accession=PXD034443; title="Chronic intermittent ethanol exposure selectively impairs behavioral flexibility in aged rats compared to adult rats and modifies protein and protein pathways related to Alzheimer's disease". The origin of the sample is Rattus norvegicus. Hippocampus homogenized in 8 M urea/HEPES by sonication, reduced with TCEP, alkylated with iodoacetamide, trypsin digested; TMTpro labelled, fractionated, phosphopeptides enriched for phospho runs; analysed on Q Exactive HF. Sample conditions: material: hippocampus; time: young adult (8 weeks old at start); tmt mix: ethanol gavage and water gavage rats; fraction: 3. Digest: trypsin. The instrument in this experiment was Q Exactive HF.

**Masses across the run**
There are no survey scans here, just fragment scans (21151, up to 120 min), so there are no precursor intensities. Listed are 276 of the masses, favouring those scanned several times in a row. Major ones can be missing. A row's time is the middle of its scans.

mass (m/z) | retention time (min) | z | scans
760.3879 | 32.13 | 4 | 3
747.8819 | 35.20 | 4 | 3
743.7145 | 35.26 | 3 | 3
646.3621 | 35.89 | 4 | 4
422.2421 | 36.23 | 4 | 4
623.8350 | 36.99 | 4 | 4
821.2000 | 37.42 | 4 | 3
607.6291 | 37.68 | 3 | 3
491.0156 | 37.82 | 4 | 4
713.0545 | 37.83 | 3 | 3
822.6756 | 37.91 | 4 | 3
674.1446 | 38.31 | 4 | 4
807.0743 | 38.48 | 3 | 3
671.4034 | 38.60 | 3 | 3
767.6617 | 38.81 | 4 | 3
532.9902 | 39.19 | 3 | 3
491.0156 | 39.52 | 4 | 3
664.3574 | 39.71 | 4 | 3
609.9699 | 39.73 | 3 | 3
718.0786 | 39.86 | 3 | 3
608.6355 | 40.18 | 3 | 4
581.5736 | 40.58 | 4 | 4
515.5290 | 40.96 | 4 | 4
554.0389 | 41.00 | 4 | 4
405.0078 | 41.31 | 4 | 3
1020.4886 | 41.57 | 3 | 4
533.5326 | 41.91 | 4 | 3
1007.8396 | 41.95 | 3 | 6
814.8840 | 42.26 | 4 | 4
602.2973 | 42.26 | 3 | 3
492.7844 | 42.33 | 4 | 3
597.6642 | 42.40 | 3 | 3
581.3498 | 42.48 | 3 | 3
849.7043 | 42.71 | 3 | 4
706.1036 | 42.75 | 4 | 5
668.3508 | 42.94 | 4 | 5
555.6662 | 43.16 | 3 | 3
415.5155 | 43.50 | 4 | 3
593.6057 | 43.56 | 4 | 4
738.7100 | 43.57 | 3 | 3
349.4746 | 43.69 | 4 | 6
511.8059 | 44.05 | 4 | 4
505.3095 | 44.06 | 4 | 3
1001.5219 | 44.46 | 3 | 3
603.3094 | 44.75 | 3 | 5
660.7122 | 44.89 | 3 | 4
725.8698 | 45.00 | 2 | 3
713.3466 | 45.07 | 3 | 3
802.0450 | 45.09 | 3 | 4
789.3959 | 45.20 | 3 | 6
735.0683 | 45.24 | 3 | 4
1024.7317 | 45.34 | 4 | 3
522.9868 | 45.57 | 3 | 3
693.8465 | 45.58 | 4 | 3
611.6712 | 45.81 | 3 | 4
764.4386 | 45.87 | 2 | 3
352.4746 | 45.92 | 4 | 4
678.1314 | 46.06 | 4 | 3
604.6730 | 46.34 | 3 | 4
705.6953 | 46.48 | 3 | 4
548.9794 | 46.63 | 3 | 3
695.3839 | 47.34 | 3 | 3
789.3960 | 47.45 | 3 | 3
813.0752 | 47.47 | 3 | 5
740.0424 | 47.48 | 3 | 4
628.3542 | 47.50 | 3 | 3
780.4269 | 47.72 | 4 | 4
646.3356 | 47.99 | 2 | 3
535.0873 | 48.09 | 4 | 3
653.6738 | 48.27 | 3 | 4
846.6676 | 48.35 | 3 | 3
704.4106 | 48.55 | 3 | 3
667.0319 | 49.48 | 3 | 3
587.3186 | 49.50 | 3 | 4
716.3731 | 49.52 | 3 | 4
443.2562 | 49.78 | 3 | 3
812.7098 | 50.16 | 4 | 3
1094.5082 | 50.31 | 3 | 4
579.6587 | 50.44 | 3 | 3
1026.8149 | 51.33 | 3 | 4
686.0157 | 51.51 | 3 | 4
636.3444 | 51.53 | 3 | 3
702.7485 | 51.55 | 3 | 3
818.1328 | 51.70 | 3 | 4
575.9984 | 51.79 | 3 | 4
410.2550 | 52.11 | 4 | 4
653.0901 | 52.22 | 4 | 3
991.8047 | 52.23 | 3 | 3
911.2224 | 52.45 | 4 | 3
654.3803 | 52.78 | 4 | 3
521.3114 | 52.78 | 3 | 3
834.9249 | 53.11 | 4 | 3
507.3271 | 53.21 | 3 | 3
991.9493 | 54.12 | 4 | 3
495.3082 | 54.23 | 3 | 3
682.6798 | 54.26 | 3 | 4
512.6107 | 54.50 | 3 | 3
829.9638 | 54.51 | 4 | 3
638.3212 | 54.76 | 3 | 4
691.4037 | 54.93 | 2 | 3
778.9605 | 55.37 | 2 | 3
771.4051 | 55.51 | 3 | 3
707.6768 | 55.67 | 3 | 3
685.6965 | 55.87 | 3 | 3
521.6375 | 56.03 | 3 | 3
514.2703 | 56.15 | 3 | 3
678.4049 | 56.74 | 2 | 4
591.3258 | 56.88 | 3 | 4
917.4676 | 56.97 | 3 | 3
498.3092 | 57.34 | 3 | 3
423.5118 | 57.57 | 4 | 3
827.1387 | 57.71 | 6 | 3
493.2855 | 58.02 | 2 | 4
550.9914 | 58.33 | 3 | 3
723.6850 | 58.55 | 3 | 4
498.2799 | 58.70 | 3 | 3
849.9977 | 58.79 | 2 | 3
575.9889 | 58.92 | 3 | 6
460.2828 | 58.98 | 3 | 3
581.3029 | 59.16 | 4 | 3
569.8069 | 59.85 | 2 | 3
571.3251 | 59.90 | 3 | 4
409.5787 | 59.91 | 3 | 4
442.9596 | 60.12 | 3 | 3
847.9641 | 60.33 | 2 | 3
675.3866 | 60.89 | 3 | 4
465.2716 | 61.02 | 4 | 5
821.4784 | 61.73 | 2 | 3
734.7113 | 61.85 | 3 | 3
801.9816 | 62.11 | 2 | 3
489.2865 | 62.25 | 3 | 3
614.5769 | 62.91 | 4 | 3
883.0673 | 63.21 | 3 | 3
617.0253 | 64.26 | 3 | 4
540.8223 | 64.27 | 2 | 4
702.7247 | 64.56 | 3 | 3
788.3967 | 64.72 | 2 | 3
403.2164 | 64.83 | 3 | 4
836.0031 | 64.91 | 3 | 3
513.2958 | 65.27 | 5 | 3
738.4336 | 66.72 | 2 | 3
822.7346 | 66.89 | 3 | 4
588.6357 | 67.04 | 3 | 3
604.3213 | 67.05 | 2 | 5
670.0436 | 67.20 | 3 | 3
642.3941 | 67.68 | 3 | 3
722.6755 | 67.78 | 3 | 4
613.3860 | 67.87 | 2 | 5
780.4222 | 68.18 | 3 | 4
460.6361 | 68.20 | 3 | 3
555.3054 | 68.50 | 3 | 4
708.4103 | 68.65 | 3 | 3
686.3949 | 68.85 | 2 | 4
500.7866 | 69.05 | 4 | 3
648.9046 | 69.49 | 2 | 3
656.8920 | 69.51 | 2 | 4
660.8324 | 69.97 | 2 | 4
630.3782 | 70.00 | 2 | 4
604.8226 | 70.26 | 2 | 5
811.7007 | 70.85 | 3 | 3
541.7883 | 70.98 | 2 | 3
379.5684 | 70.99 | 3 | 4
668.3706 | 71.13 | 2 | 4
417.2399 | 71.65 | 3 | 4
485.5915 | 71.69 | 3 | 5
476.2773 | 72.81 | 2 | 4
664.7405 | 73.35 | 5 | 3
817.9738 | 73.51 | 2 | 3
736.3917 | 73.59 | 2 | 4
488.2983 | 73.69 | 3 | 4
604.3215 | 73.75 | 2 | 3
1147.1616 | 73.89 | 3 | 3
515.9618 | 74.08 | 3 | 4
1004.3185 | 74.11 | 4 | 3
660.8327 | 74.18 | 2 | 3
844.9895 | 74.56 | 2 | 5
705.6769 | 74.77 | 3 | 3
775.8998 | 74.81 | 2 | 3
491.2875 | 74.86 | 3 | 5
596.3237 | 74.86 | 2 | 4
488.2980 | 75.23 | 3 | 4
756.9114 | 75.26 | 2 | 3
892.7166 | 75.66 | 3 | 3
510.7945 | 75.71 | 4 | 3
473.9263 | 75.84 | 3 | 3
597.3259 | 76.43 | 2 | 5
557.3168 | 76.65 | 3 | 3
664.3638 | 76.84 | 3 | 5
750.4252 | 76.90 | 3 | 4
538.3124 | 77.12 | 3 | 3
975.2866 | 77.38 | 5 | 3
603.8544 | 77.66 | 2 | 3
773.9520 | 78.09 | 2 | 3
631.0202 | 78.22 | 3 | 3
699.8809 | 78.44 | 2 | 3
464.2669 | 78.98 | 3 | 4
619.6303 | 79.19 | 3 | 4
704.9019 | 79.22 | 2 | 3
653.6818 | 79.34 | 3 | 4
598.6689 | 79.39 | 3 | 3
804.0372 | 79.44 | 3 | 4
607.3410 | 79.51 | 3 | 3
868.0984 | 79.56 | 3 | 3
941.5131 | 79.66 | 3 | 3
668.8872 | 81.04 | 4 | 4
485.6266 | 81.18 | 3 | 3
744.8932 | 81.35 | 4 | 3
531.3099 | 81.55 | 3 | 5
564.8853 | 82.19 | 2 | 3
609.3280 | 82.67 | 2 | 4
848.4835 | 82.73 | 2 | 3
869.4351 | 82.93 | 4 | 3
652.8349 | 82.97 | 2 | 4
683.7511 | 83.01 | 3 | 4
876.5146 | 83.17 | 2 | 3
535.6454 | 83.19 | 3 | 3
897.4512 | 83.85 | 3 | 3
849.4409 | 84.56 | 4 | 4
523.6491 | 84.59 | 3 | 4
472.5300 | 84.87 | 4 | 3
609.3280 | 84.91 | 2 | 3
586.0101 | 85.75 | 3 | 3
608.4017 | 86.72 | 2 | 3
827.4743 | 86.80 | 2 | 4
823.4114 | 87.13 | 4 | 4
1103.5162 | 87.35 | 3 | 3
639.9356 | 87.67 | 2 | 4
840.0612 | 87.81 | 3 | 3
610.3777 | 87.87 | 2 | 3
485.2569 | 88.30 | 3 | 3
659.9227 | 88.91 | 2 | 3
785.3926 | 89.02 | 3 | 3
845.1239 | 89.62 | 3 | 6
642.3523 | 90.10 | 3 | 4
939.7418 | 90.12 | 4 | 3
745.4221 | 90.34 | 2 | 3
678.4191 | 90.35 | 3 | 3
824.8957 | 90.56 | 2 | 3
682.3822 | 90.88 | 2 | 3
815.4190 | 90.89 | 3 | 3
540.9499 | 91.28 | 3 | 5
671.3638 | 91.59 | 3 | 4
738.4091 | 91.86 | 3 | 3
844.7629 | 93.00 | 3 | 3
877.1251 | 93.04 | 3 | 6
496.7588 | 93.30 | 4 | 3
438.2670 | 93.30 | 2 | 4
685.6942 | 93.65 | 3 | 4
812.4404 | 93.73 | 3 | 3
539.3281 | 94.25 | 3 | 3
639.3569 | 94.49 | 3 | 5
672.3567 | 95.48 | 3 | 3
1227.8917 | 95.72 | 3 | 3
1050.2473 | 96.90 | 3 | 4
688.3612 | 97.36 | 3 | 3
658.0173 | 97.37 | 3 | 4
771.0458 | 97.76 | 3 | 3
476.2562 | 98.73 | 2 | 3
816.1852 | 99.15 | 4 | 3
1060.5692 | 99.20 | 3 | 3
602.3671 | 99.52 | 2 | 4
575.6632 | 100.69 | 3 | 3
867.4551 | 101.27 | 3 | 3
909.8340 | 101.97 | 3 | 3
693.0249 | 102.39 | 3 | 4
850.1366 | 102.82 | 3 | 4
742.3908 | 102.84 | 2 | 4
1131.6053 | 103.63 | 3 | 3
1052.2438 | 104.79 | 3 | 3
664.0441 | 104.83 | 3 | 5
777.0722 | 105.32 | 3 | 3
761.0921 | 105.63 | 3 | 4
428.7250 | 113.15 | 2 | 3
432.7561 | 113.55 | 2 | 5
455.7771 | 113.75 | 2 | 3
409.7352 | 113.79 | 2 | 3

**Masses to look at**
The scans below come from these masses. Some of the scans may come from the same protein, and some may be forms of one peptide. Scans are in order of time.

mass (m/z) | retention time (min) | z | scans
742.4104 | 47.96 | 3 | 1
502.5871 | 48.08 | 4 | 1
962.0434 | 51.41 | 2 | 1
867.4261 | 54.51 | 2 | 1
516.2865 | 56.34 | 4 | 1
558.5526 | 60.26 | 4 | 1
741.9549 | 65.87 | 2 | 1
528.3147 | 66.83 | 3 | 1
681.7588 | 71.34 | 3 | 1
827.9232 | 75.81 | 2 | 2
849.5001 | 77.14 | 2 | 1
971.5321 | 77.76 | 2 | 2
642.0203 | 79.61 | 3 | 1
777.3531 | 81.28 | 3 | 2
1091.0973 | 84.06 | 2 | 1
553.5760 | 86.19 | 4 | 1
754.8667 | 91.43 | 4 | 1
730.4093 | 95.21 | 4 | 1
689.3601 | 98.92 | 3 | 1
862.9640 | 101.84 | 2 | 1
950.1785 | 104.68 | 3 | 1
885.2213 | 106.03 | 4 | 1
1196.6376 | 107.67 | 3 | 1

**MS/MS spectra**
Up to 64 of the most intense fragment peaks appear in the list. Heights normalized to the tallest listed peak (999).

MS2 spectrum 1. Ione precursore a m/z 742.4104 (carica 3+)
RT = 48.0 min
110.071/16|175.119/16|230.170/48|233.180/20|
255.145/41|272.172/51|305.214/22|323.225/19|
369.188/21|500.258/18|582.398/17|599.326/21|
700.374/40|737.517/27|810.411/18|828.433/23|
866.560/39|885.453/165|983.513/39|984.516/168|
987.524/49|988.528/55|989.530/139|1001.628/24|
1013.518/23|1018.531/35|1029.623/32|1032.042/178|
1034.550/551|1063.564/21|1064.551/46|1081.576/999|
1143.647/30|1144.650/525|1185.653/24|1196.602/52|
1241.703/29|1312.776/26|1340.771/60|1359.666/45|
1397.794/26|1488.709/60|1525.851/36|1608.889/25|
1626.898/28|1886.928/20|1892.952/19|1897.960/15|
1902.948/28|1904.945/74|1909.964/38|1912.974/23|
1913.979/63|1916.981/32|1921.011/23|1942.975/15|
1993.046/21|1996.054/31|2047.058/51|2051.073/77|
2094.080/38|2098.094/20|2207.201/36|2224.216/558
Match: (+304.21)-K(+304.21)EYDPVGQTVNNPR
Posterior probability: 99%
Source protein: Exportin-2 (Cse1l, A0ABK0L107)
Labelled peaks: 175.119 is y1, 255.145 is y2-17, 272.172 is y2, 305.214 is whole tag, 369.188 is y3-17, 500.258 is y4, 599.326 is y5, 700.374 is y6, 737.517 is b1, 828.433 is y7, 866.560 is b2, 885.453 is y8, 984.516 is y9, 1001.628 is a3, 1029.623 is b3, 1063.564 is y10-18, 1064.551 is y10-17, 1081.576 is y10, 1144.650 is b4, 1196.602 is y11, 1241.703 is b5, 1312.776 is a6, 1340.771 is b6, 1359.666 is y12, 1397.794 is b7, 1488.709 is y13, 1525.851 is b8, 1608.889 is b9-18, 1626.898 is b9

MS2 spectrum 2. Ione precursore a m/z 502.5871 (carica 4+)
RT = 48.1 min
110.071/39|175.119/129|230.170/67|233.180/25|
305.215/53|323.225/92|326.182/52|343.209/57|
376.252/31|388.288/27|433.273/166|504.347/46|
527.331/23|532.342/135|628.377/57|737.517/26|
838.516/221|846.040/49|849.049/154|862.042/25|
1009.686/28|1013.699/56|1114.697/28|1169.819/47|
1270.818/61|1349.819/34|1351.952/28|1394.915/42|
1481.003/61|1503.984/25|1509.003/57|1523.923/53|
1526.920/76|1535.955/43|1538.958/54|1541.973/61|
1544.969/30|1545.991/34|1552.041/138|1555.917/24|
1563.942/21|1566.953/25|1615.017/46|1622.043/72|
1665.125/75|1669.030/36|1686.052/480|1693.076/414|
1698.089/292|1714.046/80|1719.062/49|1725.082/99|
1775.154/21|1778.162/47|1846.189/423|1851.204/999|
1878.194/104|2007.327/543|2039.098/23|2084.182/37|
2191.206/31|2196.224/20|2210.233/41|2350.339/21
Match: (+304.21)-K(+304.21)K(+304.21)PITAIPAR
Posterior probability: 90%
Source protein: Ras-specific guanine nucleotide-releasing factor 1 (Rasgrf1, P28818)
Labelled peaks: 175.119 is y1, 305.215 is whole tag, 326.182 is y3-17, 343.209 is y3, 527.331 is y5, 628.377 is y6, 737.517 is b1, 838.516 is y8, 1169.819 is b2, 1270.818 is y9, 1481.003 is b5, 1552.041 is b6, 1665.125 is b7, 2007.327 is prec

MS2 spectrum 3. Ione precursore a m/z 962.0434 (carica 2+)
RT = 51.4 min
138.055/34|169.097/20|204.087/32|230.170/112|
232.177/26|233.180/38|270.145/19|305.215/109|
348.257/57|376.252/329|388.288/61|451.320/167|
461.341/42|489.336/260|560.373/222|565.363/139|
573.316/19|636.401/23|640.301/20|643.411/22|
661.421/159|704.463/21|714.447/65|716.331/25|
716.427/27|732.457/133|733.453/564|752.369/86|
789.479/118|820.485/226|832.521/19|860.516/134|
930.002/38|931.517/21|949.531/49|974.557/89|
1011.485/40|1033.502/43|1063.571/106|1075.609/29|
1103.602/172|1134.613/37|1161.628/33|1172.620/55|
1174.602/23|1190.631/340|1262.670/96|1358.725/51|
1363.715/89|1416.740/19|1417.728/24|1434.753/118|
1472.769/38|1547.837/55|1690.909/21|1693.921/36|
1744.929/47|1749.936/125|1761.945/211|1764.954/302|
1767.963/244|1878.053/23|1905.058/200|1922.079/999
Match: (+304.21)-AIATAGANESPANK(+304.21)
Posterior probability: 99%
Source protein: Ras-specific guanine nucleotide-releasing factor 1 (Rasgrf1, P28818)
Labelled peaks: 169.097 is internal PA, 305.215 is whole tag, 348.257 is a1, 376.252 is b1, 451.320 is y1, 461.341 is a2, 489.336 is b2, 560.373 is b3, 565.363 is y2, 636.401 is y3, 643.411 is b4-18, 661.421 is b4, 704.463 is a5, 714.447 is b5-18, 716.427 is y4-17, 732.457 is b5, 733.453 is y4, 789.479 is b6, 820.485 is y5, 832.521 is a7, 860.516 is b7, 931.517 is y6-18, 949.531 is y6, 974.557 is b8, 1063.571 is y7, 1075.609 is a9, 1103.602 is b9, 1134.613 is y8, 1172.620 is b10-18, 1174.602 is y9-17, 1190.631 is b10, 1262.670 is y10, 1358.725 is b12, 1363.715 is y11, 1416.740 is y12-18, 1417.728 is y12-17, 1434.753 is y12, 1472.769 is b13, 1547.837 is y13

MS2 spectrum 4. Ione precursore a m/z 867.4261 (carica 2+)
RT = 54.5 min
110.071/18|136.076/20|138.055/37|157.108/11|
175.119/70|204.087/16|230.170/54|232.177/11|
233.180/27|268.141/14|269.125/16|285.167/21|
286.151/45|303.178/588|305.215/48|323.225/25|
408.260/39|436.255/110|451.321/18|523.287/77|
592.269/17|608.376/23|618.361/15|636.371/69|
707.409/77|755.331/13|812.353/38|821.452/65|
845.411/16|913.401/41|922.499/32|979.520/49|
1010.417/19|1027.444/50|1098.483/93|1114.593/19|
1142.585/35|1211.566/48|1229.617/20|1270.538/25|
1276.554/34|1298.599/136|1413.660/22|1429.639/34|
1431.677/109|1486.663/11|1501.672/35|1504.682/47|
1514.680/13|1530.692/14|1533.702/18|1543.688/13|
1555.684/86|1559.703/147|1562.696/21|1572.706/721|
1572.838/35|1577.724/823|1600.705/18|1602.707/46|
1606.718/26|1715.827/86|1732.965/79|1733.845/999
Match: (+304.21)-MSLANTGYSSDQR
Posterior probability: 99%
Source protein: Ras-specific guanine nucleotide-releasing factor 1 (Rasgrf1, P28818)
Labelled peaks: 136.076 is imm Y, 157.108 is y1-18, 175.119 is y1, 285.167 is y2-18, 286.151 is y2-17, 303.178 is y2, 305.215 is whole tag, 408.260 is a1, 436.255 is b1, 523.287 is b2, 592.269 is y5, 608.376 is a3, 618.361 is b3-18, 636.371 is b3, 707.409 is b4, 755.331 is y6, 812.353 is y7, 821.452 is b5, 913.401 is y8, 922.499 is b6, 979.520 is b7, 1010.417 is y9-17, 1027.444 is y9, 1098.483 is y10, 1114.593 is a8, 1142.585 is b8, 1211.566 is y11, 1229.617 is b9, 1298.599 is y12, 1413.660 is b11-18, 1431.677 is b11, 1733.845 is prec

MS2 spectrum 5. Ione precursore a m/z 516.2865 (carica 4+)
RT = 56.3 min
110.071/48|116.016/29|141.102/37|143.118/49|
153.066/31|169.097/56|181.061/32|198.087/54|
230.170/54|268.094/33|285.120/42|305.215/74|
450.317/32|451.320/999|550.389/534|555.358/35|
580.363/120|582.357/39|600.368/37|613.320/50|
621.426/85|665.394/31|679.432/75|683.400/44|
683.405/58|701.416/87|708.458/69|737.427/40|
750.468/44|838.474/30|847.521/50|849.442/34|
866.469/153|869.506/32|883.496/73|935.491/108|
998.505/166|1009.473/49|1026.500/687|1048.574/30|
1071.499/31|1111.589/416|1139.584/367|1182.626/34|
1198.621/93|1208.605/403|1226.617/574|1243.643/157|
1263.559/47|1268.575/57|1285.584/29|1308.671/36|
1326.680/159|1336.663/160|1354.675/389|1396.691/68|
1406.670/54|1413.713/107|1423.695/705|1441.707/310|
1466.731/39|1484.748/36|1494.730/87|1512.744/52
Match: (+304.21)-RFEEC(+57.02)ISQSAVK(+304.21)
Posterior probability: 99%
Source protein: Mitofusin-2 (Mfn2, Q8R500)
Labelled peaks: 305.215 is whole tag, 451.320 is y1, 550.389 is y2, 621.426 is y3, 708.458 is y4, 737.427 is b3, 838.474 is a4, 849.442 is b4-17, 866.469 is b4, 998.505 is a5, 1009.473 is b5-17, 1026.500 is b5, 1111.589 is a6, 1139.584 is b6, 1198.621 is a7, 1208.605 is b7-18, 1226.617 is b7, 1308.671 is y9-17, 1326.680 is a8, 1336.663 is b8-18, 1354.675 is b8, 1413.713 is a9, 1423.695 is b9-18, 1441.707 is b9, 1484.748 is a10, 1494.730 is b10-18, 1512.744 is b10

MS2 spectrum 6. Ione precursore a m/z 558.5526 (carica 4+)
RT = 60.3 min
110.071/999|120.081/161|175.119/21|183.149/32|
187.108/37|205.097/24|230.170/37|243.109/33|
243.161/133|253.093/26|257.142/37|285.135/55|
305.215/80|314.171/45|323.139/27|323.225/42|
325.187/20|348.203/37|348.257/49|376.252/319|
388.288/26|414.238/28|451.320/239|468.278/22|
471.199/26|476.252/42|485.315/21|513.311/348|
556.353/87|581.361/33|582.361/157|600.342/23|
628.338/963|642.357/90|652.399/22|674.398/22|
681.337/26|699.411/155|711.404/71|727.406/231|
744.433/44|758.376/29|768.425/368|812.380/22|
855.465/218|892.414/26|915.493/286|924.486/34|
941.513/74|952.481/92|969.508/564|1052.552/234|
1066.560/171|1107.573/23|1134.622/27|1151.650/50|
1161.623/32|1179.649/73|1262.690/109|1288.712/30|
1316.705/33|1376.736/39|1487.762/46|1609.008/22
Match: (+304.21)-AHDVQNPLHFGEMK(+304.21)
Posterior probability: 99%
Source protein: Nuclear pore membrane glycoprotein 210 (Nup210, P11654)
Labelled peaks: 110.071 is imm H, 120.081 is imm F, 205.097 is internal FG, 243.109 is internal QN, 253.093 is internal HD, 257.142 is internal HF-28, 285.135 is internal HF, 305.215 is whole tag, 325.187 is internal NPL, 348.203 is internal PLH, 348.257 is a1, 376.252 is b1, 451.320 is y1, 471.199 is internal HFGE, 476.252 is b6-18(2+), 485.315 is a2, 513.311 is b2, 582.361 is y2, 600.342 is a3, 628.338 is b3, 681.337 is internal PLHFGE, 699.411 is a4, 711.404 is y3, 727.406 is b4, 768.425 is y4, 855.465 is b5, 915.493 is y5, 941.513 is a6, 952.481 is b6-17, 969.508 is b6, 1052.552 is y6, 1066.560 is b7, 1151.650 is a8, 1179.649 is b8, 1262.690 is y8, 1288.712 is a9, 1316.705 is b9, 1376.736 is y9, 1487.762 is y10-17

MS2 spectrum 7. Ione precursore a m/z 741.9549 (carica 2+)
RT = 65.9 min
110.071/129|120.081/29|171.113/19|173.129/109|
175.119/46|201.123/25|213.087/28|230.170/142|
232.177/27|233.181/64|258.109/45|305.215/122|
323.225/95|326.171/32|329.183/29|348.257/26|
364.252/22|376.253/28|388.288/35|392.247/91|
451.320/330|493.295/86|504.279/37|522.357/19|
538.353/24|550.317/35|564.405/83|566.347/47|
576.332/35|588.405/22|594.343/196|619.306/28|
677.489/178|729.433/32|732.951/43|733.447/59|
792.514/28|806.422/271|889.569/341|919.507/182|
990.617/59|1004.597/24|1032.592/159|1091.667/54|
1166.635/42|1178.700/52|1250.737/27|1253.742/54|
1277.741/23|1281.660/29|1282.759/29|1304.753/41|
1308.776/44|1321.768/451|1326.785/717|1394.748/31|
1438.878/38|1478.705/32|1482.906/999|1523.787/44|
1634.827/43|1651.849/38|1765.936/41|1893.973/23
Match: (+304.21)-STTPDLIK(+304.21)
Posterior probability: 99%
Source protein: Bridge-like lipid transfer protein family member 1 (Bltp1, F1LVK0)
Labelled peaks: 305.215 is whole tag, 326.171 is internal PDL, 364.252 is a1, 392.247 is b1, 451.320 is y1, 493.295 is b2, 564.405 is y2, 566.347 is a3, 576.332 is b3-18, 594.343 is b3, 677.489 is y3, 732.951 is prec-18(2+), 733.447 is prec-17(2+), 792.514 is y4, 806.422 is b5, 889.569 is y5, 919.507 is b6, 990.617 is y6, 1004.597 is a7, 1032.592 is b7, 1091.667 is y7, 1482.906 is prec

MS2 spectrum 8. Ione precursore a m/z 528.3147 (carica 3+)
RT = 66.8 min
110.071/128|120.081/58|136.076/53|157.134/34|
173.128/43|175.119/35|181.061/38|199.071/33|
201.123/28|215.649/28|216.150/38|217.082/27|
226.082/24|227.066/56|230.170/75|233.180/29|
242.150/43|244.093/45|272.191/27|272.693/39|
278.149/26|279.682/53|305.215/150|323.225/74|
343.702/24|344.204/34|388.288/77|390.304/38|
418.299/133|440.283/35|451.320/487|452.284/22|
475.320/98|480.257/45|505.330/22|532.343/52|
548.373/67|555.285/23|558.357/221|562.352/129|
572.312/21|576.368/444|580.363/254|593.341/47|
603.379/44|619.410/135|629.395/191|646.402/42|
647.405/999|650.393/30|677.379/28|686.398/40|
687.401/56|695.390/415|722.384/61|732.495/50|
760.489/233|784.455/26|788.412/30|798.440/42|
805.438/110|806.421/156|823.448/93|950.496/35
Match: (+304.21)-LGTALQDEK(+304.21)
Posterior probability: 99%
Source protein: Bridge-like lipid transfer protein family member 1 (Bltp1, F1LVK0)
Labelled peaks: 242.150 is internal LQ, 244.093 is internal QD, 305.215 is whole tag, 390.304 is a1, 418.299 is b1, 451.320 is y1, 475.320 is b2, 548.373 is a3, 558.357 is b3-18, 562.352 is y2-18, 576.368 is b3, 580.363 is y2, 619.410 is a4, 629.395 is b4-18, 647.405 is b4, 677.379 is y3-18, 695.390 is y3, 732.495 is a5, 760.489 is b5, 805.438 is y4-18, 806.421 is y4-17, 823.448 is y4

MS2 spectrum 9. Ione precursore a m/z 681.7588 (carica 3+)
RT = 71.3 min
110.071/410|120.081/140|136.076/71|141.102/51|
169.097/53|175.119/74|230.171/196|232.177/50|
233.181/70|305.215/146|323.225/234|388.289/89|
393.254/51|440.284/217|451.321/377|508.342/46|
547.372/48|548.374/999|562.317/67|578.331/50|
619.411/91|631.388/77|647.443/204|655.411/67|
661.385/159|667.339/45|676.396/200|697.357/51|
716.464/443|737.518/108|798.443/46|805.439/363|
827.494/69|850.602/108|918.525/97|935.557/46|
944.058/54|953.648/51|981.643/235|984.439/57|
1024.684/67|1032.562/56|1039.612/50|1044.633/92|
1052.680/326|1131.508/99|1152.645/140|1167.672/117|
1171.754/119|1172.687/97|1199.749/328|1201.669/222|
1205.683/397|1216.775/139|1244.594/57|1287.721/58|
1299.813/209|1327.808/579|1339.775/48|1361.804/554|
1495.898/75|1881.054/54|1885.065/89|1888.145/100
Match: (+304.21)-K(+304.21)LMAFQPAPK(+304.21)
Posterior probability: 99%
Source protein: Pyrroline-5-carboxylate reductase 2 (Pycr2, Q6AY23)
Labelled peaks: 120.081 is imm F, 305.215 is whole tag, 451.321 is y1, 548.374 is y2, 619.411 is y3, 716.464 is y4, 737.518 is b1, 827.494 is y5-17, 850.602 is b2, 953.648 is a3, 981.643 is b3, 1024.684 is a4, 1052.680 is b4, 1171.754 is a5, 1199.749 is b5, 1299.813 is a6, 1327.808 is b6, 1495.898 is b8

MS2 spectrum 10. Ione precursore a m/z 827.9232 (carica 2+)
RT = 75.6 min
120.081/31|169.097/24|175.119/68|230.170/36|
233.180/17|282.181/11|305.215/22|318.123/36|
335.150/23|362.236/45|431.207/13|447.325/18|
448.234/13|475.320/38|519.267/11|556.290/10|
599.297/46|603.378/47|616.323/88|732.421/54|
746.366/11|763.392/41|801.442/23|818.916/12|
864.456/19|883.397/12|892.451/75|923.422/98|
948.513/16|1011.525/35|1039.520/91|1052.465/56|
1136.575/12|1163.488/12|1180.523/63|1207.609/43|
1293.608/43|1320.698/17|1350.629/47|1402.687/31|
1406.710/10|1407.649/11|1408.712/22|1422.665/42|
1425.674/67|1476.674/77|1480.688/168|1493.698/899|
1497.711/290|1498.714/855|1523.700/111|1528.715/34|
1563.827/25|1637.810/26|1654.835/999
Match: (+304.21)-GLQEC(+57.02)FPAIC(+57.02)R
Posterior probability: 99%
Source protein: WD repeat-containing protein 7 (Wdr7, Q9ERH3)
Labelled peaks: 120.081 is imm F, 175.119 is y1, 282.181 is internal PAI, 305.215 is whole tag, 318.123 is y2-17, 335.150 is y2, 362.236 is b1, 431.207 is y3-17, 447.325 is a2, 448.234 is y3, 475.320 is b2, 519.267 is y4, 599.297 is y5-17, 603.378 is b3, 616.323 is y5, 732.421 is b4, 746.366 is y6-17, 763.392 is y6, 818.916 is prec-18(2+), 864.456 is a5, 892.451 is b5, 923.422 is y7, 1011.525 is a6, 1039.520 is b6, 1052.465 is y8, 1136.575 is b7, 1163.488 is y9-17, 1180.523 is y9, 1207.609 is b8, 1293.608 is y10, 1320.698 is b9, 1654.835 is prec

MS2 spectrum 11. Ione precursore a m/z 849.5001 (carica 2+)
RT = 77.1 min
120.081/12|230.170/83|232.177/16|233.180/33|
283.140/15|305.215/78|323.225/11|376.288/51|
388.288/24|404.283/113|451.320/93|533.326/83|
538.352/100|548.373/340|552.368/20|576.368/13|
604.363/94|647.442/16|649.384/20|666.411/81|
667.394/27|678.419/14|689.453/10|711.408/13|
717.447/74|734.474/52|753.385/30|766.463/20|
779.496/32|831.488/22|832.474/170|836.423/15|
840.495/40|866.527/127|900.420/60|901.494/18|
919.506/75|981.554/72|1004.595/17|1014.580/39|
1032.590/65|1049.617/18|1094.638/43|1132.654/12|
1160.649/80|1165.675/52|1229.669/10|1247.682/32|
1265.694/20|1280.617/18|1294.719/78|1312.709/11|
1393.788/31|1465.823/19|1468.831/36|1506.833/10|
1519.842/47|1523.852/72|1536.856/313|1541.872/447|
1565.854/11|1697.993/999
Match: (+304.21)-VEALDSLQSK(+304.21)
Posterior probability: 99%
Source protein: Mitofusin-2 (Mfn2, Q8R500)
Labelled peaks: 305.215 is whole tag, 376.288 is a1, 404.283 is b1, 451.320 is y1, 533.326 is b2, 538.352 is y2, 576.368 is a3, 604.363 is b3, 649.384 is y3-17, 666.411 is y3, 689.453 is a4, 717.447 is b4, 779.496 is y4, 832.474 is b5, 840.495 is prec-18(2+), 866.527 is y5, 901.494 is b6-18, 919.506 is b6, 981.554 is y6, 1004.595 is a7, 1014.580 is b7-18, 1032.590 is b7, 1094.638 is y7, 1132.654 is a8, 1160.649 is b8, 1165.675 is y8, 1229.669 is b9-18, 1247.682 is b9, 1294.719 is y9, 1697.993 is prec

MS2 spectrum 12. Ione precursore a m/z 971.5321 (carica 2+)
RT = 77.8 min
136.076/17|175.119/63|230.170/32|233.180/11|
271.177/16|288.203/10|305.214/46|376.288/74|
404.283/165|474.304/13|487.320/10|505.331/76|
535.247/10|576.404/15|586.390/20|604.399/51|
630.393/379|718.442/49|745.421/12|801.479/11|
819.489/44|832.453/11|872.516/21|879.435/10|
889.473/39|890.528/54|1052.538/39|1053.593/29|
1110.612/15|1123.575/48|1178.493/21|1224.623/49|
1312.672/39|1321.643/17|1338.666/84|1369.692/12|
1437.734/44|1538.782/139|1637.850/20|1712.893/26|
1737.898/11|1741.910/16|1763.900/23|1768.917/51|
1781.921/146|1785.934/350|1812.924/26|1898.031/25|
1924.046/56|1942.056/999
Match: (+304.21)-VTVNTAYGSN(+0.98)GVSVLR
Posterior probability: 99%
Source protein: Neuroplastin (Nptn, P97546)
Labelled peaks: 136.076 is imm Y, 175.119 is y1, 271.177 is y2-17, 288.203 is y2, 305.214 is whole tag, 376.288 is a1, 404.283 is b1, 474.304 is y4, 487.320 is b2-18, 505.331 is b2, 576.404 is a3, 586.390 is b3-18, 604.399 is b3, 630.393 is y6, 718.442 is b4, 745.421 is y7, 801.479 is b5-18, 819.489 is b5, 832.453 is y8, 872.516 is b6-18, 889.473 is y9, 890.528 is b6, 1052.538 is y10, 1053.593 is b7, 1110.612 is b8, 1123.575 is y11, 1224.623 is y12, 1312.672 is b10, 1321.643 is y13-17, 1338.666 is y13, 1369.692 is b11, 1437.734 is y14, 1538.782 is y15, 1942.056 is prec

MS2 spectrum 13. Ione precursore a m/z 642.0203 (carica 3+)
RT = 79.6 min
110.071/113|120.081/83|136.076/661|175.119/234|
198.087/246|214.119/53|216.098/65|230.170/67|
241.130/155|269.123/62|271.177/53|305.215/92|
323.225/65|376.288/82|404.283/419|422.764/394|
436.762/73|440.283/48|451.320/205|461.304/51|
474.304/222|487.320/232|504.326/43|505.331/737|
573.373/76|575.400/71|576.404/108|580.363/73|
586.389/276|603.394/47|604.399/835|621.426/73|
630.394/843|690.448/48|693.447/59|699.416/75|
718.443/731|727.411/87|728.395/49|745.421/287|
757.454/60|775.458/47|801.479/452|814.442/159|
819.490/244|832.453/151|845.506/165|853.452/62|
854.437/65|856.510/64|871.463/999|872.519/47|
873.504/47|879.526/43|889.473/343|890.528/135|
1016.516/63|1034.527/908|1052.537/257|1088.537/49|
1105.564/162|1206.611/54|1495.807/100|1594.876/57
Compared with scan 12, the neutral mass is about 18.01 Da lighter. Shared peaks include scan 12's b2, b3, b4, b5, b6, y1, y4 and y6. Shifted by that mass: that scan's y7 to 727.411, y8 to 814.442, y9 to 871.463, y10 to 1034.527, y11 to 1105.564.
Match: (+304.21)-VTVNTAYGSN(-17.03)GVSVLR
Posterior probability: 75%
Alternatives: something unlisted - 25%
Source protein: Neuroplastin (Nptn, P97546), if the peptide is right
Labelled peaks: 136.076 is imm Y, 175.119 is y1, 198.087 is internal NT-18, 214.119 is internal VN, 216.098 is internal NT, 271.177 is y2-17, 305.215 is whole tag, 376.288 is a1, 404.283 is b1, 474.304 is y4, 487.320 is b2-18, 505.331 is b2, 573.373 is y5, 576.404 is a3, 586.389 is b3-18, 604.399 is b3, 630.394 is y6, 690.448 is a4, 718.443 is b4, 727.411 is y7, 801.479 is b5-18, 814.442 is y8, 819.490 is b5, 853.452 is y9-18, 854.437 is y9-17, 871.463 is y9, 872.519 is b6-18, 873.504 is b6-17, 890.528 is b6, 1016.516 is y10-18, 1034.527 is y10, 1088.537 is y11-17, 1105.564 is y11, 1206.611 is y12

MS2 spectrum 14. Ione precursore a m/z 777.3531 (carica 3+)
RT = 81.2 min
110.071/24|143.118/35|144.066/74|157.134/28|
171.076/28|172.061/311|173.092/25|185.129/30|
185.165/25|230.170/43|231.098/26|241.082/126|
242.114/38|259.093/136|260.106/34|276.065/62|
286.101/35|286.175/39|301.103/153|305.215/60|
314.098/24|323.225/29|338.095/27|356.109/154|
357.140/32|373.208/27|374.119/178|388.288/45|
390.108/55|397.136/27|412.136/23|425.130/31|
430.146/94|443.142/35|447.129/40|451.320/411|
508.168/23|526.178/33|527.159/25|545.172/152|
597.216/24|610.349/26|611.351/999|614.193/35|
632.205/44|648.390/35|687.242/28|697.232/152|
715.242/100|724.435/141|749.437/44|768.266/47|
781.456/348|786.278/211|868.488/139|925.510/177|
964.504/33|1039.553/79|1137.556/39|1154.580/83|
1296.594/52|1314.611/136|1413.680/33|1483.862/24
Match: (+42.01)-EEEDSTALVC(+57.02)DNGSGLC(+57.02)K(+304.21)
Posterior probability: 99%
Source protein: Actin, aortic smooth muscle (Acta2, P62738)
Labelled peaks: 144.066 is a1, 157.134 is internal AL-28, 172.061 is b1, 173.092 is internal TA, 185.129 is internal AL, 231.098 is internal EE-28, 241.082 is internal EE-18, 259.093 is internal EE, 260.106 is internal VC(+57.02), 276.065 is internal C(+57.02)D, 286.175 is internal TAL, 301.103 is b2, 305.215 is whole tag, 356.109 is internal EED-18, 373.208 is internal STAL, 374.119 is internal EED, 390.108 is internal C(+57.02)DN, 412.136 is b3-18, 430.146 is b3, 447.129 is internal C(+57.02)DNG, 451.320 is y1, 527.159 is b4-18, 545.172 is b4, 611.351 is y2, 614.193 is b5-18, 632.205 is b5, 715.242 is b6-18, 724.435 is y3, 781.456 is y4, 786.278 is b7-18, 868.488 is y5, 925.510 is y6, 1039.553 is y7, 1137.556 is y8-17, 1154.580 is y8, 1296.594 is y9-18, 1314.611 is y9, 1413.680 is y10

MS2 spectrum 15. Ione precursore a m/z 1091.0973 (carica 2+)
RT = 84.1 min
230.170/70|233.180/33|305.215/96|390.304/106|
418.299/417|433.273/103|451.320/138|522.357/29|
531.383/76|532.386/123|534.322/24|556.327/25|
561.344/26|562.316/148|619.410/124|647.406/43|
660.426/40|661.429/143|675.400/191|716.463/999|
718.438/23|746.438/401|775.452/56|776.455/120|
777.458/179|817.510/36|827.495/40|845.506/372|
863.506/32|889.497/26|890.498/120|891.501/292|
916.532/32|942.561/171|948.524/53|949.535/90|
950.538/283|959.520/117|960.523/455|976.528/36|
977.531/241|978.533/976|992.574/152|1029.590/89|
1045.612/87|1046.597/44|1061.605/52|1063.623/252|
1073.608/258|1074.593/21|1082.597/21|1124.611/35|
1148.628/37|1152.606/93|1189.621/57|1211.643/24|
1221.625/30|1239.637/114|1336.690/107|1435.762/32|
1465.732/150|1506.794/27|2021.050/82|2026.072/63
Match: (+304.21)-QELAVFC(+57.02)SPEPPAK(+304.21)
Posterior probability: 99%
Source protein: Talin 1 (Tln1, G3V852)
Labelled peaks: 305.215 is whole tag, 433.273 is b1, 451.320 is y1, 522.357 is y2, 534.322 is a2, 562.316 is b2, 619.410 is y3, 647.406 is a3, 675.400 is b3, 716.463 is y4, 718.438 is a4, 746.438 is b4, 817.510 is a5, 827.495 is b5-18, 845.506 is b5, 942.561 is y6, 992.574 is b6, 1029.590 is y7, 1124.611 is a7, 1152.606 is b7, 1189.621 is y8, 1211.643 is a8, 1221.625 is b8-18, 1239.637 is b8, 1336.690 is b9, 1435.762 is y10, 1465.732 is b10, 1506.794 is y11

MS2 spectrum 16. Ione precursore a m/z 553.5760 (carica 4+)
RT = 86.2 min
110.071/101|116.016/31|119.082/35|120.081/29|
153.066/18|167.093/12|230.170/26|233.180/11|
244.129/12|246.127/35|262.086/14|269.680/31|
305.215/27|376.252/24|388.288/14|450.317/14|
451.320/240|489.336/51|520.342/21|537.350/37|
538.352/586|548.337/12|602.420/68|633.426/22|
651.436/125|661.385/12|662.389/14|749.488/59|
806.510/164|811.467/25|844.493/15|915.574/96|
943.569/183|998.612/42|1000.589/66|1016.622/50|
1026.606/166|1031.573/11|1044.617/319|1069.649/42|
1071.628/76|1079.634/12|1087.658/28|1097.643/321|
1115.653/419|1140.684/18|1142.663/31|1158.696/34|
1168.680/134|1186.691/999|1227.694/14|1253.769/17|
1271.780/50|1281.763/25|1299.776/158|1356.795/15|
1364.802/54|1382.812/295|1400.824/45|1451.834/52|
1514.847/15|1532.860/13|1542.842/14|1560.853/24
Match: (+304.21)-ALLFGHTAAITC(+57.02)LSK(+304.21)
Posterior probability: 99%
Source protein: WD repeat-containing protein 7 (Wdr7, Q9ERH3)
Labelled peaks: 110.071 is imm H, 120.081 is imm F, 244.129 is internal TAA, 262.086 is internal TC(+57.02), 269.680 is y2(2+), 305.215 is whole tag, 376.252 is b1, 451.320 is y1, 489.336 is b2, 520.342 is y2-18, 538.352 is y2, 602.420 is b3, 633.426 is y3-18, 651.436 is y3, 749.488 is b4, 806.510 is b5, 811.467 is y4, 915.574 is a6, 943.569 is b6, 1016.622 is a7, 1026.606 is b7-18, 1044.617 is b7, 1087.658 is a8, 1097.643 is b8-18, 1115.653 is b8, 1158.696 is a9, 1168.680 is b9-18, 1186.691 is b9, 1271.780 is a10, 1281.763 is b10-18, 1299.776 is b10, 1382.812 is b11-18, 1400.824 is b11, 1532.860 is a12, 1542.842 is b12-18, 1560.853 is b12

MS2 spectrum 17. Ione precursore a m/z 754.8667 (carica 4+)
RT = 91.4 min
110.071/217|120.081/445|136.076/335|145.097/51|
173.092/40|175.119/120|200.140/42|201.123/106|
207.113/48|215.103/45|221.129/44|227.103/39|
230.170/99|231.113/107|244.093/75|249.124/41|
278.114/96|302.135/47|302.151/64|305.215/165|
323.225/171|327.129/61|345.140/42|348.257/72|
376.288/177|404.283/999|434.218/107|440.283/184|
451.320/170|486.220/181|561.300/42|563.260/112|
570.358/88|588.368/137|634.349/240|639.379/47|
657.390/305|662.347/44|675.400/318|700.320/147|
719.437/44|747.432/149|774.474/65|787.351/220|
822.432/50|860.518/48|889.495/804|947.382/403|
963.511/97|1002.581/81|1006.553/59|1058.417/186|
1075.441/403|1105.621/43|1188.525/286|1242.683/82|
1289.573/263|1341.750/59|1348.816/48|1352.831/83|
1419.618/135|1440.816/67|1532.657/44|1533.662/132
Match: (+304.21)-VPSSVDIFTAYNETLQC(+57.02)SHEC(+57.02)VR
Posterior probability: 99%
Source protein: Adherens junction-associated protein 1 (Ajap1, Q4W8E7)
Labelled peaks: 110.071 is imm H, 120.081 is imm F, 136.076 is imm Y, 145.097 is internal TA-28, 173.092 is internal TA, 175.119 is y1, 215.103 is internal VD, 221.129 is internal FT-28, 231.113 is internal FT-18, 244.093 is internal NE, 249.124 is internal FT, 278.114 is internal YN, 302.135 is internal SVD, 305.215 is whole tag, 327.129 is internal NET-18, 345.140 is internal NET, 376.288 is a1, 404.283 is b1, 434.218 is y3, 486.220 is internal PSSVD, 563.260 is y4, 570.358 is b3-18, 588.368 is b3, 657.390 is b4-18, 675.400 is b4, 700.320 is y5, 774.474 is b5, 787.351 is y6, 889.495 is b6, 947.382 is y7, 1002.581 is b7, 1058.417 is y8-17, 1075.441 is y8, 1188.525 is y9, 1289.573 is y10, 1532.657 is y12

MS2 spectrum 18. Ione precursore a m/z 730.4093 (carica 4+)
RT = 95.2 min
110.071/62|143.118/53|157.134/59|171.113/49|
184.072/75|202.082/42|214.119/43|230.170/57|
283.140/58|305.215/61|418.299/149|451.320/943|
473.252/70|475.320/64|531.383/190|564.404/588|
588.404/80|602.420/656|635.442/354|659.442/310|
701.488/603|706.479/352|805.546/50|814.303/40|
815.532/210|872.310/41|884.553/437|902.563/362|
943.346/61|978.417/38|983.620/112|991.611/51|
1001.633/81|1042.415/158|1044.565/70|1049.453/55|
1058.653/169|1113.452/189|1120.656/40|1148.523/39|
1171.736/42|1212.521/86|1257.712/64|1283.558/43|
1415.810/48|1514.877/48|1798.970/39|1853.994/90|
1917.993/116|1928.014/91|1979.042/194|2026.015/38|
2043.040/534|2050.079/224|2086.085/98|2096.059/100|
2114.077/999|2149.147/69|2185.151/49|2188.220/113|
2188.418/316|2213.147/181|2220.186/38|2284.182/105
Match: (+304.21)-ILAVNSVGLEDVM(+15.99)HEDAVAALK(+304.21)
Posterior probability: 99%
Source protein: Disks large homolog 4 (Dlg4, P31016)
Labelled peaks: 110.071 is imm H, 143.118 is internal AV-28, 171.113 is internal AV, 184.072 is internal NS-18, 202.082 is internal NS, 214.119 is internal VN, 305.215 is whole tag, 418.299 is b1, 451.320 is y1, 531.383 is b2, 564.404 is y2, 602.420 is b3, 635.442 is y3, 701.488 is b4, 706.479 is y4, 805.546 is y5, 815.532 is b5, 884.553 is b6-18, 902.563 is b6, 983.620 is b7-18, 991.611 is y7, 1001.633 is b7, 1058.653 is b8, 1120.656 is y8, 1171.736 is b9, 1257.712 is y9, 1415.810 is b11, 1514.877 is b12, 1798.970 is b14, 1853.994 is y15-64, 1917.993 is y15, 1928.014 is b15, 1979.042 is b16-64, 2026.015 is b16-17, 2043.040 is b16, 2050.079 is b17-64, 2086.085 is y17-18, 2096.059 is b17-18, 2114.077 is b17, 2149.147 is b18-64, 2185.151 is a18, 2213.147 is b18, 2220.186 is b19-64, 2284.182 is b19

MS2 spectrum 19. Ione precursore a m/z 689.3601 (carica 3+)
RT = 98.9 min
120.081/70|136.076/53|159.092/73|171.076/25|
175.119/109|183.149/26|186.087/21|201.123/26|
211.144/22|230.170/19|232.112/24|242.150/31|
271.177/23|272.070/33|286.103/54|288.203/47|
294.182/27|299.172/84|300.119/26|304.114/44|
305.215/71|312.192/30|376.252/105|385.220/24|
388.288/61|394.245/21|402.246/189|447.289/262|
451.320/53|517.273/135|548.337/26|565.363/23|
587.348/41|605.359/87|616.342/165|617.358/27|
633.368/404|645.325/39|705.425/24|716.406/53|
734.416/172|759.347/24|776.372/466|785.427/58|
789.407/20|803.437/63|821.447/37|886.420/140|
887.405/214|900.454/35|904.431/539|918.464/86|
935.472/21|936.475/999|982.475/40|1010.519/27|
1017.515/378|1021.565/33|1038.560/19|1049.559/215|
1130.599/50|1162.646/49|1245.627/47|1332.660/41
Match: (+304.21)-AAWTSDIIQC(+57.02)VDNIR
Posterior probability: 99%
Source protein: Ras-specific guanine nucleotide-releasing factor 1 (Rasgrf1, P28818)
Labelled peaks: 159.092 is imm W, 175.119 is y1, 242.150 is internal IQ, 271.177 is y2-17, 286.103 is internal TSD-18, 288.203 is y2, 304.114 is internal TSD, 305.215 is whole tag, 376.252 is b1, 385.220 is y3-17, 402.246 is y3, 447.289 is b2, 517.273 is y4, 616.342 is y5, 633.368 is b3, 716.406 is b4-18, 734.416 is b4, 759.347 is y6-17, 776.372 is y6, 803.437 is b5-18, 821.447 is b5, 886.420 is y7-18, 887.405 is y7-17, 904.431 is y7, 918.464 is b6-18, 936.475 is b6, 1017.515 is y8, 1021.565 is a7, 1049.559 is b7, 1130.599 is y9, 1162.646 is b8, 1245.627 is y10, 1332.660 is y11

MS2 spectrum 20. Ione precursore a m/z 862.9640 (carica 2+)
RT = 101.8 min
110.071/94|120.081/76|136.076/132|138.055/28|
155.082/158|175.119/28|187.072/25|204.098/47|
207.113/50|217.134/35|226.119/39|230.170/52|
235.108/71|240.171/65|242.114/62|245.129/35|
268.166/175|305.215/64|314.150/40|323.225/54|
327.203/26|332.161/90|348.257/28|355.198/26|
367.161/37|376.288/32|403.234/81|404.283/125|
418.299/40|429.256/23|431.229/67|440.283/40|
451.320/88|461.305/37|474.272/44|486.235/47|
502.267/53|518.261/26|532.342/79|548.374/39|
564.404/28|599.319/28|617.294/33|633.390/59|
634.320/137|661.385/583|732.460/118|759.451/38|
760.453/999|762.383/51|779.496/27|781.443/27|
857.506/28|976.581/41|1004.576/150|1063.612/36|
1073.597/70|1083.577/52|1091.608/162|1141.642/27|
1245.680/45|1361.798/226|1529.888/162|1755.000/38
Match: (+304.21)-VGAEVPFSPGLYAN
Posterior probability: 99%
Source protein: Nuclear pore membrane glycoprotein 210 (Nup210, P11654)
Labelled peaks: 120.081 is imm F, 136.076 is imm Y, 155.082 is internal PG, 187.072 is y2-17, 204.098 is y2, 207.113 is internal FS-28, 217.134 is internal PF-28, 235.108 is internal FS, 242.114 is internal SPG, 245.129 is internal PF, 268.166 is internal PGL, 305.215 is whole tag, 314.150 is internal PFS-18, 332.161 is internal PFS, 355.198 is internal SPGL, 367.161 is y3, 376.288 is a1, 404.283 is b1, 431.229 is internal VPFS, 461.305 is b2, 486.235 is internal PFSPG, 502.267 is internal PGLYA, 532.342 is b3, 599.319 is internal PFSPGL, 617.294 is y6-17, 633.390 is a4, 634.320 is y6, 661.385 is b4, 732.460 is a5, 760.453 is b5, 857.506 is b6, 976.581 is a7, 1004.576 is b7, 1063.612 is a8, 1073.597 is b8-18, 1091.608 is b8, 1245.680 is b10

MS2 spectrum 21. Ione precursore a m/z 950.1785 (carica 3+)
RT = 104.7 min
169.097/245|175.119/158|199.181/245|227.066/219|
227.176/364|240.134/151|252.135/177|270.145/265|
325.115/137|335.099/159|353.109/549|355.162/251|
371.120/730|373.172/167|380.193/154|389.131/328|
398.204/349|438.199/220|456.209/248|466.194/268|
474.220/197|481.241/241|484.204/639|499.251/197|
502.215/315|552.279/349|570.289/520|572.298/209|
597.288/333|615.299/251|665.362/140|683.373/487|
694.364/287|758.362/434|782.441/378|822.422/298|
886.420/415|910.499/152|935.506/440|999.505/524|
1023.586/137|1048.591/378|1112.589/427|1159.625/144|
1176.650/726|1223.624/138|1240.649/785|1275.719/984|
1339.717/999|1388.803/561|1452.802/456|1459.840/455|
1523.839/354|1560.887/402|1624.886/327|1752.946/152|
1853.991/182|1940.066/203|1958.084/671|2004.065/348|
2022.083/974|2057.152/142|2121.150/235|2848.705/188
Match: EDGSIIIVPATQTAIVQLLQGEHM(+15.99)LR
Posterior probability: 95%
Source protein: WD repeat-containing protein 7 (Wdr7, Q9ERH3)
Labelled peaks: 169.097 is internal PA, 175.119 is y1, 199.181 is internal II-28, 227.066 is b2-18, 227.176 is internal II, 252.135 is internal PAT-18, 270.145 is internal PAT, 371.120 is b4-18, 373.172 is internal DGSI, 389.131 is b4, 398.204 is internal PATQ, 474.220 is a5, 484.204 is b5-18, 499.251 is internal PATQT, 502.215 is b5, 570.289 is internal PATQTA, 572.298 is y4, 597.288 is b6-18, 615.299 is b6, 694.364 is y6-64, 758.362 is y6, 822.422 is y7-64, 886.420 is y7, 935.506 is y8-64, 999.505 is y8, 1048.591 is y9-64, 1112.589 is y9, 1176.650 is y10-64, 1223.624 is y10-17, 1240.649 is y10, 1275.719 is y11-64, 1339.717 is y11, 1388.803 is y12-64, 1452.802 is y12, 1459.840 is y13-64, 1523.839 is y13, 1560.887 is y14-64, 1624.886 is y14, 1752.946 is y15, 1853.991 is y16, 1958.084 is y18-64, 2004.065 is y18-18, 2022.083 is y18, 2057.152 is y19-64, 2121.150 is y19

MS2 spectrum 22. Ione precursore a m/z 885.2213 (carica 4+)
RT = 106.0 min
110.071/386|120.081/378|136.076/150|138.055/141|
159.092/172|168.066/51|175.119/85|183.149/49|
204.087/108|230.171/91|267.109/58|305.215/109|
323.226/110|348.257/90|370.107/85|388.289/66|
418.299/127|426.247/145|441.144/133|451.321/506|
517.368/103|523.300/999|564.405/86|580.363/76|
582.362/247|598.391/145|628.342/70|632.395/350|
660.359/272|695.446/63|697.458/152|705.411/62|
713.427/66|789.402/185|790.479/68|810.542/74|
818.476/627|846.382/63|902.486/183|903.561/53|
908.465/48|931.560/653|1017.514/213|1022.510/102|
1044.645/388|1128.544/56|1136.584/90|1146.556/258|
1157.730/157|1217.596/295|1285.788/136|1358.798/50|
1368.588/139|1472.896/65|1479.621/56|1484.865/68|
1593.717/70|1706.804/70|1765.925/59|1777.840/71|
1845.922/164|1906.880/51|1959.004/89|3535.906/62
Match: (+304.21)-TEPFENHSAM(+15.99)EIAEQLTLLDHLVFK(+304.21) at M+1
Posterior probability: 85%
Alternatives: something unlisted - 15%
Source protein: Ras-specific guanine nucleotide-releasing factor 1 (Rasgrf1, P28818)
Labelled peaks: 110.071 is imm H, 120.081 is imm F, 305.215 is whole tag, 451.321 is y1, 523.300 is y6-17(2+), 598.391 is y2, 697.458 is y3, 810.542 is y4, 908.465 is b5, 1022.510 is b6, 1593.717 is b11, 1706.804 is b12, 1777.840 is b13, 1906.880 is b14

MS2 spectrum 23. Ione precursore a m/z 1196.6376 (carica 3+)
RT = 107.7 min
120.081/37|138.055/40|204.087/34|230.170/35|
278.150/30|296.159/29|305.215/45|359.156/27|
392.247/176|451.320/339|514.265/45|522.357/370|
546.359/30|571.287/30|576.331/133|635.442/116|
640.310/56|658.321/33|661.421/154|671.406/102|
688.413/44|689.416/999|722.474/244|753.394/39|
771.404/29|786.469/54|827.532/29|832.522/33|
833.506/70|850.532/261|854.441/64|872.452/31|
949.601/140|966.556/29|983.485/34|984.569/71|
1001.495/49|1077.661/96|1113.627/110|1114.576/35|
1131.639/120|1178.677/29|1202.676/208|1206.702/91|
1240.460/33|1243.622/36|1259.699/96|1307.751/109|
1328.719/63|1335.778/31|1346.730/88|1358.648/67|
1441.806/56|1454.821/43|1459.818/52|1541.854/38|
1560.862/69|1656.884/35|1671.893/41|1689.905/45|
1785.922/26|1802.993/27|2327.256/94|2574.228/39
Match: (+304.21)-SPSLPPTFAGSLTELEDSFTEQVQSLAK(+304.21)
Posterior probability: 99%
Source protein: IQ motif and SEC7 domain-containing protein 3 (Iqsec3, Q76M68)
Labelled peaks: 120.081 is imm F, 278.150 is internal PPT-18, 296.159 is internal PPT, 305.215 is whole tag, 359.156 is internal TEQ, 392.247 is b1, 451.320 is y1, 514.265 is internal PPTFA, 522.357 is y2, 571.287 is internal PPTFAG, 576.331 is b3, 635.442 is y3, 661.421 is a4, 671.406 is b4-18, 689.416 is b4, 722.474 is y4, 786.469 is b5, 832.522 is y5-18, 833.506 is y5-17, 850.532 is y5, 949.601 is y6, 966.556 is b7-18, 984.569 is b7, 1077.661 is y7, 1113.627 is b8-18, 1131.639 is b8, 1202.676 is b9, 1206.702 is y8, 1259.699 is b10, 1307.751 is y9, 1328.719 is b11-18, 1346.730 is b11, 1441.806 is b12-18, 1454.821 is y10, 1459.818 is b12, 1541.854 is y11, 1560.862 is b13, 1656.884 is y12, 1671.893 is b14-18, 1689.905 is b14, 1785.922 is y13, 1802.993 is b15

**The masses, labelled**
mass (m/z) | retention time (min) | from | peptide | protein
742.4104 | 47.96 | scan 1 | (+304.21)-K(+304.21)EYDPVGQTVNNPR | Cse1l
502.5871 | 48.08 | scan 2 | (+304.21)-K(+304.21)K(+304.21)PITAIPAR | Rasgrf1
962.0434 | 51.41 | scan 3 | (+304.21)-AIATAGANESPANK(+304.21) | Rasgrf1
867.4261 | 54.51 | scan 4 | (+304.21)-MSLANTGYSSDQR | Rasgrf1
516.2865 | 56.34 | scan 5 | (+304.21)-RFEEC(+57.02)ISQSAVK(+304.21) | Mfn2
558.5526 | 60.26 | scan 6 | (+304.21)-AHDVQNPLHFGEMK(+304.21) | Nup210
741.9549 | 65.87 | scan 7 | (+304.21)-STTPDLIK(+304.21) | Bltp1
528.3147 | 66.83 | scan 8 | (+304.21)-LGTALQDEK(+304.21) | Bltp1
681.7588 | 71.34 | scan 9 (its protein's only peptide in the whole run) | (+304.21)-K(+304.21)LMAFQPAPK(+304.21) | Pycr2 (rests on one peptide)
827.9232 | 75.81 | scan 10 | (+304.21)-GLQEC(+57.02)FPAIC(+57.02)R | Wdr7
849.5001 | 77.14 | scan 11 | (+304.21)-VEALDSLQSK(+304.21) | Mfn2
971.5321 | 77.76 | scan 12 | (+304.21)-VTVNTAYGSN(+0.98)GVSVLR | Nptn
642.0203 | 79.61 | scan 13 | (+304.21)-VTVNTAYGSN(-17.03)GVSVLR (uncertain) | Nptn, if the peptide is right
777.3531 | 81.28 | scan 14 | (+42.01)-EEEDSTALVC(+57.02)DNGSGLC(+57.02)K(+304.21) | Acta2
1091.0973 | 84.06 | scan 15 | (+304.21)-QELAVFC(+57.02)SPEPPAK(+304.21) | Tln1
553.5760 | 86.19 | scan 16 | (+304.21)-ALLFGHTAAITC(+57.02)LSK(+304.21) | Wdr7
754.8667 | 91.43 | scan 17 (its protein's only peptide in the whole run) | (+304.21)-VPSSVDIFTAYNETLQC(+57.02)SHEC(+57.02)VR | Ajap1 (rests on one peptide)
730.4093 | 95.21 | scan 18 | (+304.21)-ILAVNSVGLEDVM(+15.99)HEDAVAALK(+304.21) | Dlg4
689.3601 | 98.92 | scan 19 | (+304.21)-AAWTSDIIQC(+57.02)VDNIR | Rasgrf1
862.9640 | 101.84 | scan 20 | (+304.21)-VGAEVPFSPGLYAN | Nup210
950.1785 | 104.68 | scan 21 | EDGSIIIVPATQTAIVQLLQGEHM(+15.99)LR | Wdr7
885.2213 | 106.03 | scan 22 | (+304.21)-TEPFENHSAM(+15.99)EIAEQLTLLDHLVFK(+304.21) at M+1 | Rasgrf1
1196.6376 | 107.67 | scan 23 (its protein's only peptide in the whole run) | (+304.21)-SPSLPPTFAGSLTELEDSFTEQVQSLAK(+304.21) | Iqsec3 (rests on one peptide)

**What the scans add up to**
- Scans 2, 3, 4, 19 and 22: 5 peptides of Ras-specific guanine nucleotide-releasing factor 1 (Rasgrf1, P28818). These scans cover residues 571-585, 681-690, 878-891, 897-909 and 1002-1026 of its 1244 residues.
- Scans 5 and 11: 2 peptides of Mitofusin-2 (Mfn2, Q8R500). These scans cover residues 344-355 and 721-730 of its 757 residues.
- Scans 6 and 20: 2 peptides of Nuclear pore membrane glycoprotein 210 (Nup210, P11654). These scans cover residues 516-529 and 1681-1694 of its 1886 residues.
- Scans 7 and 8: 2 peptides of Bridge-like lipid transfer protein family member 1 (Bltp1, F1LVK0). These scans cover residues 4601-4608 and 5024-5032 of its 5042 residues.
- Scans 10, 16 and 21: 3 peptides of WD repeat-containing protein 7 (Wdr7, Q9ERH3). These scans cover residues 58-72, 426-451 and 1343-1353 of its 1488 residues.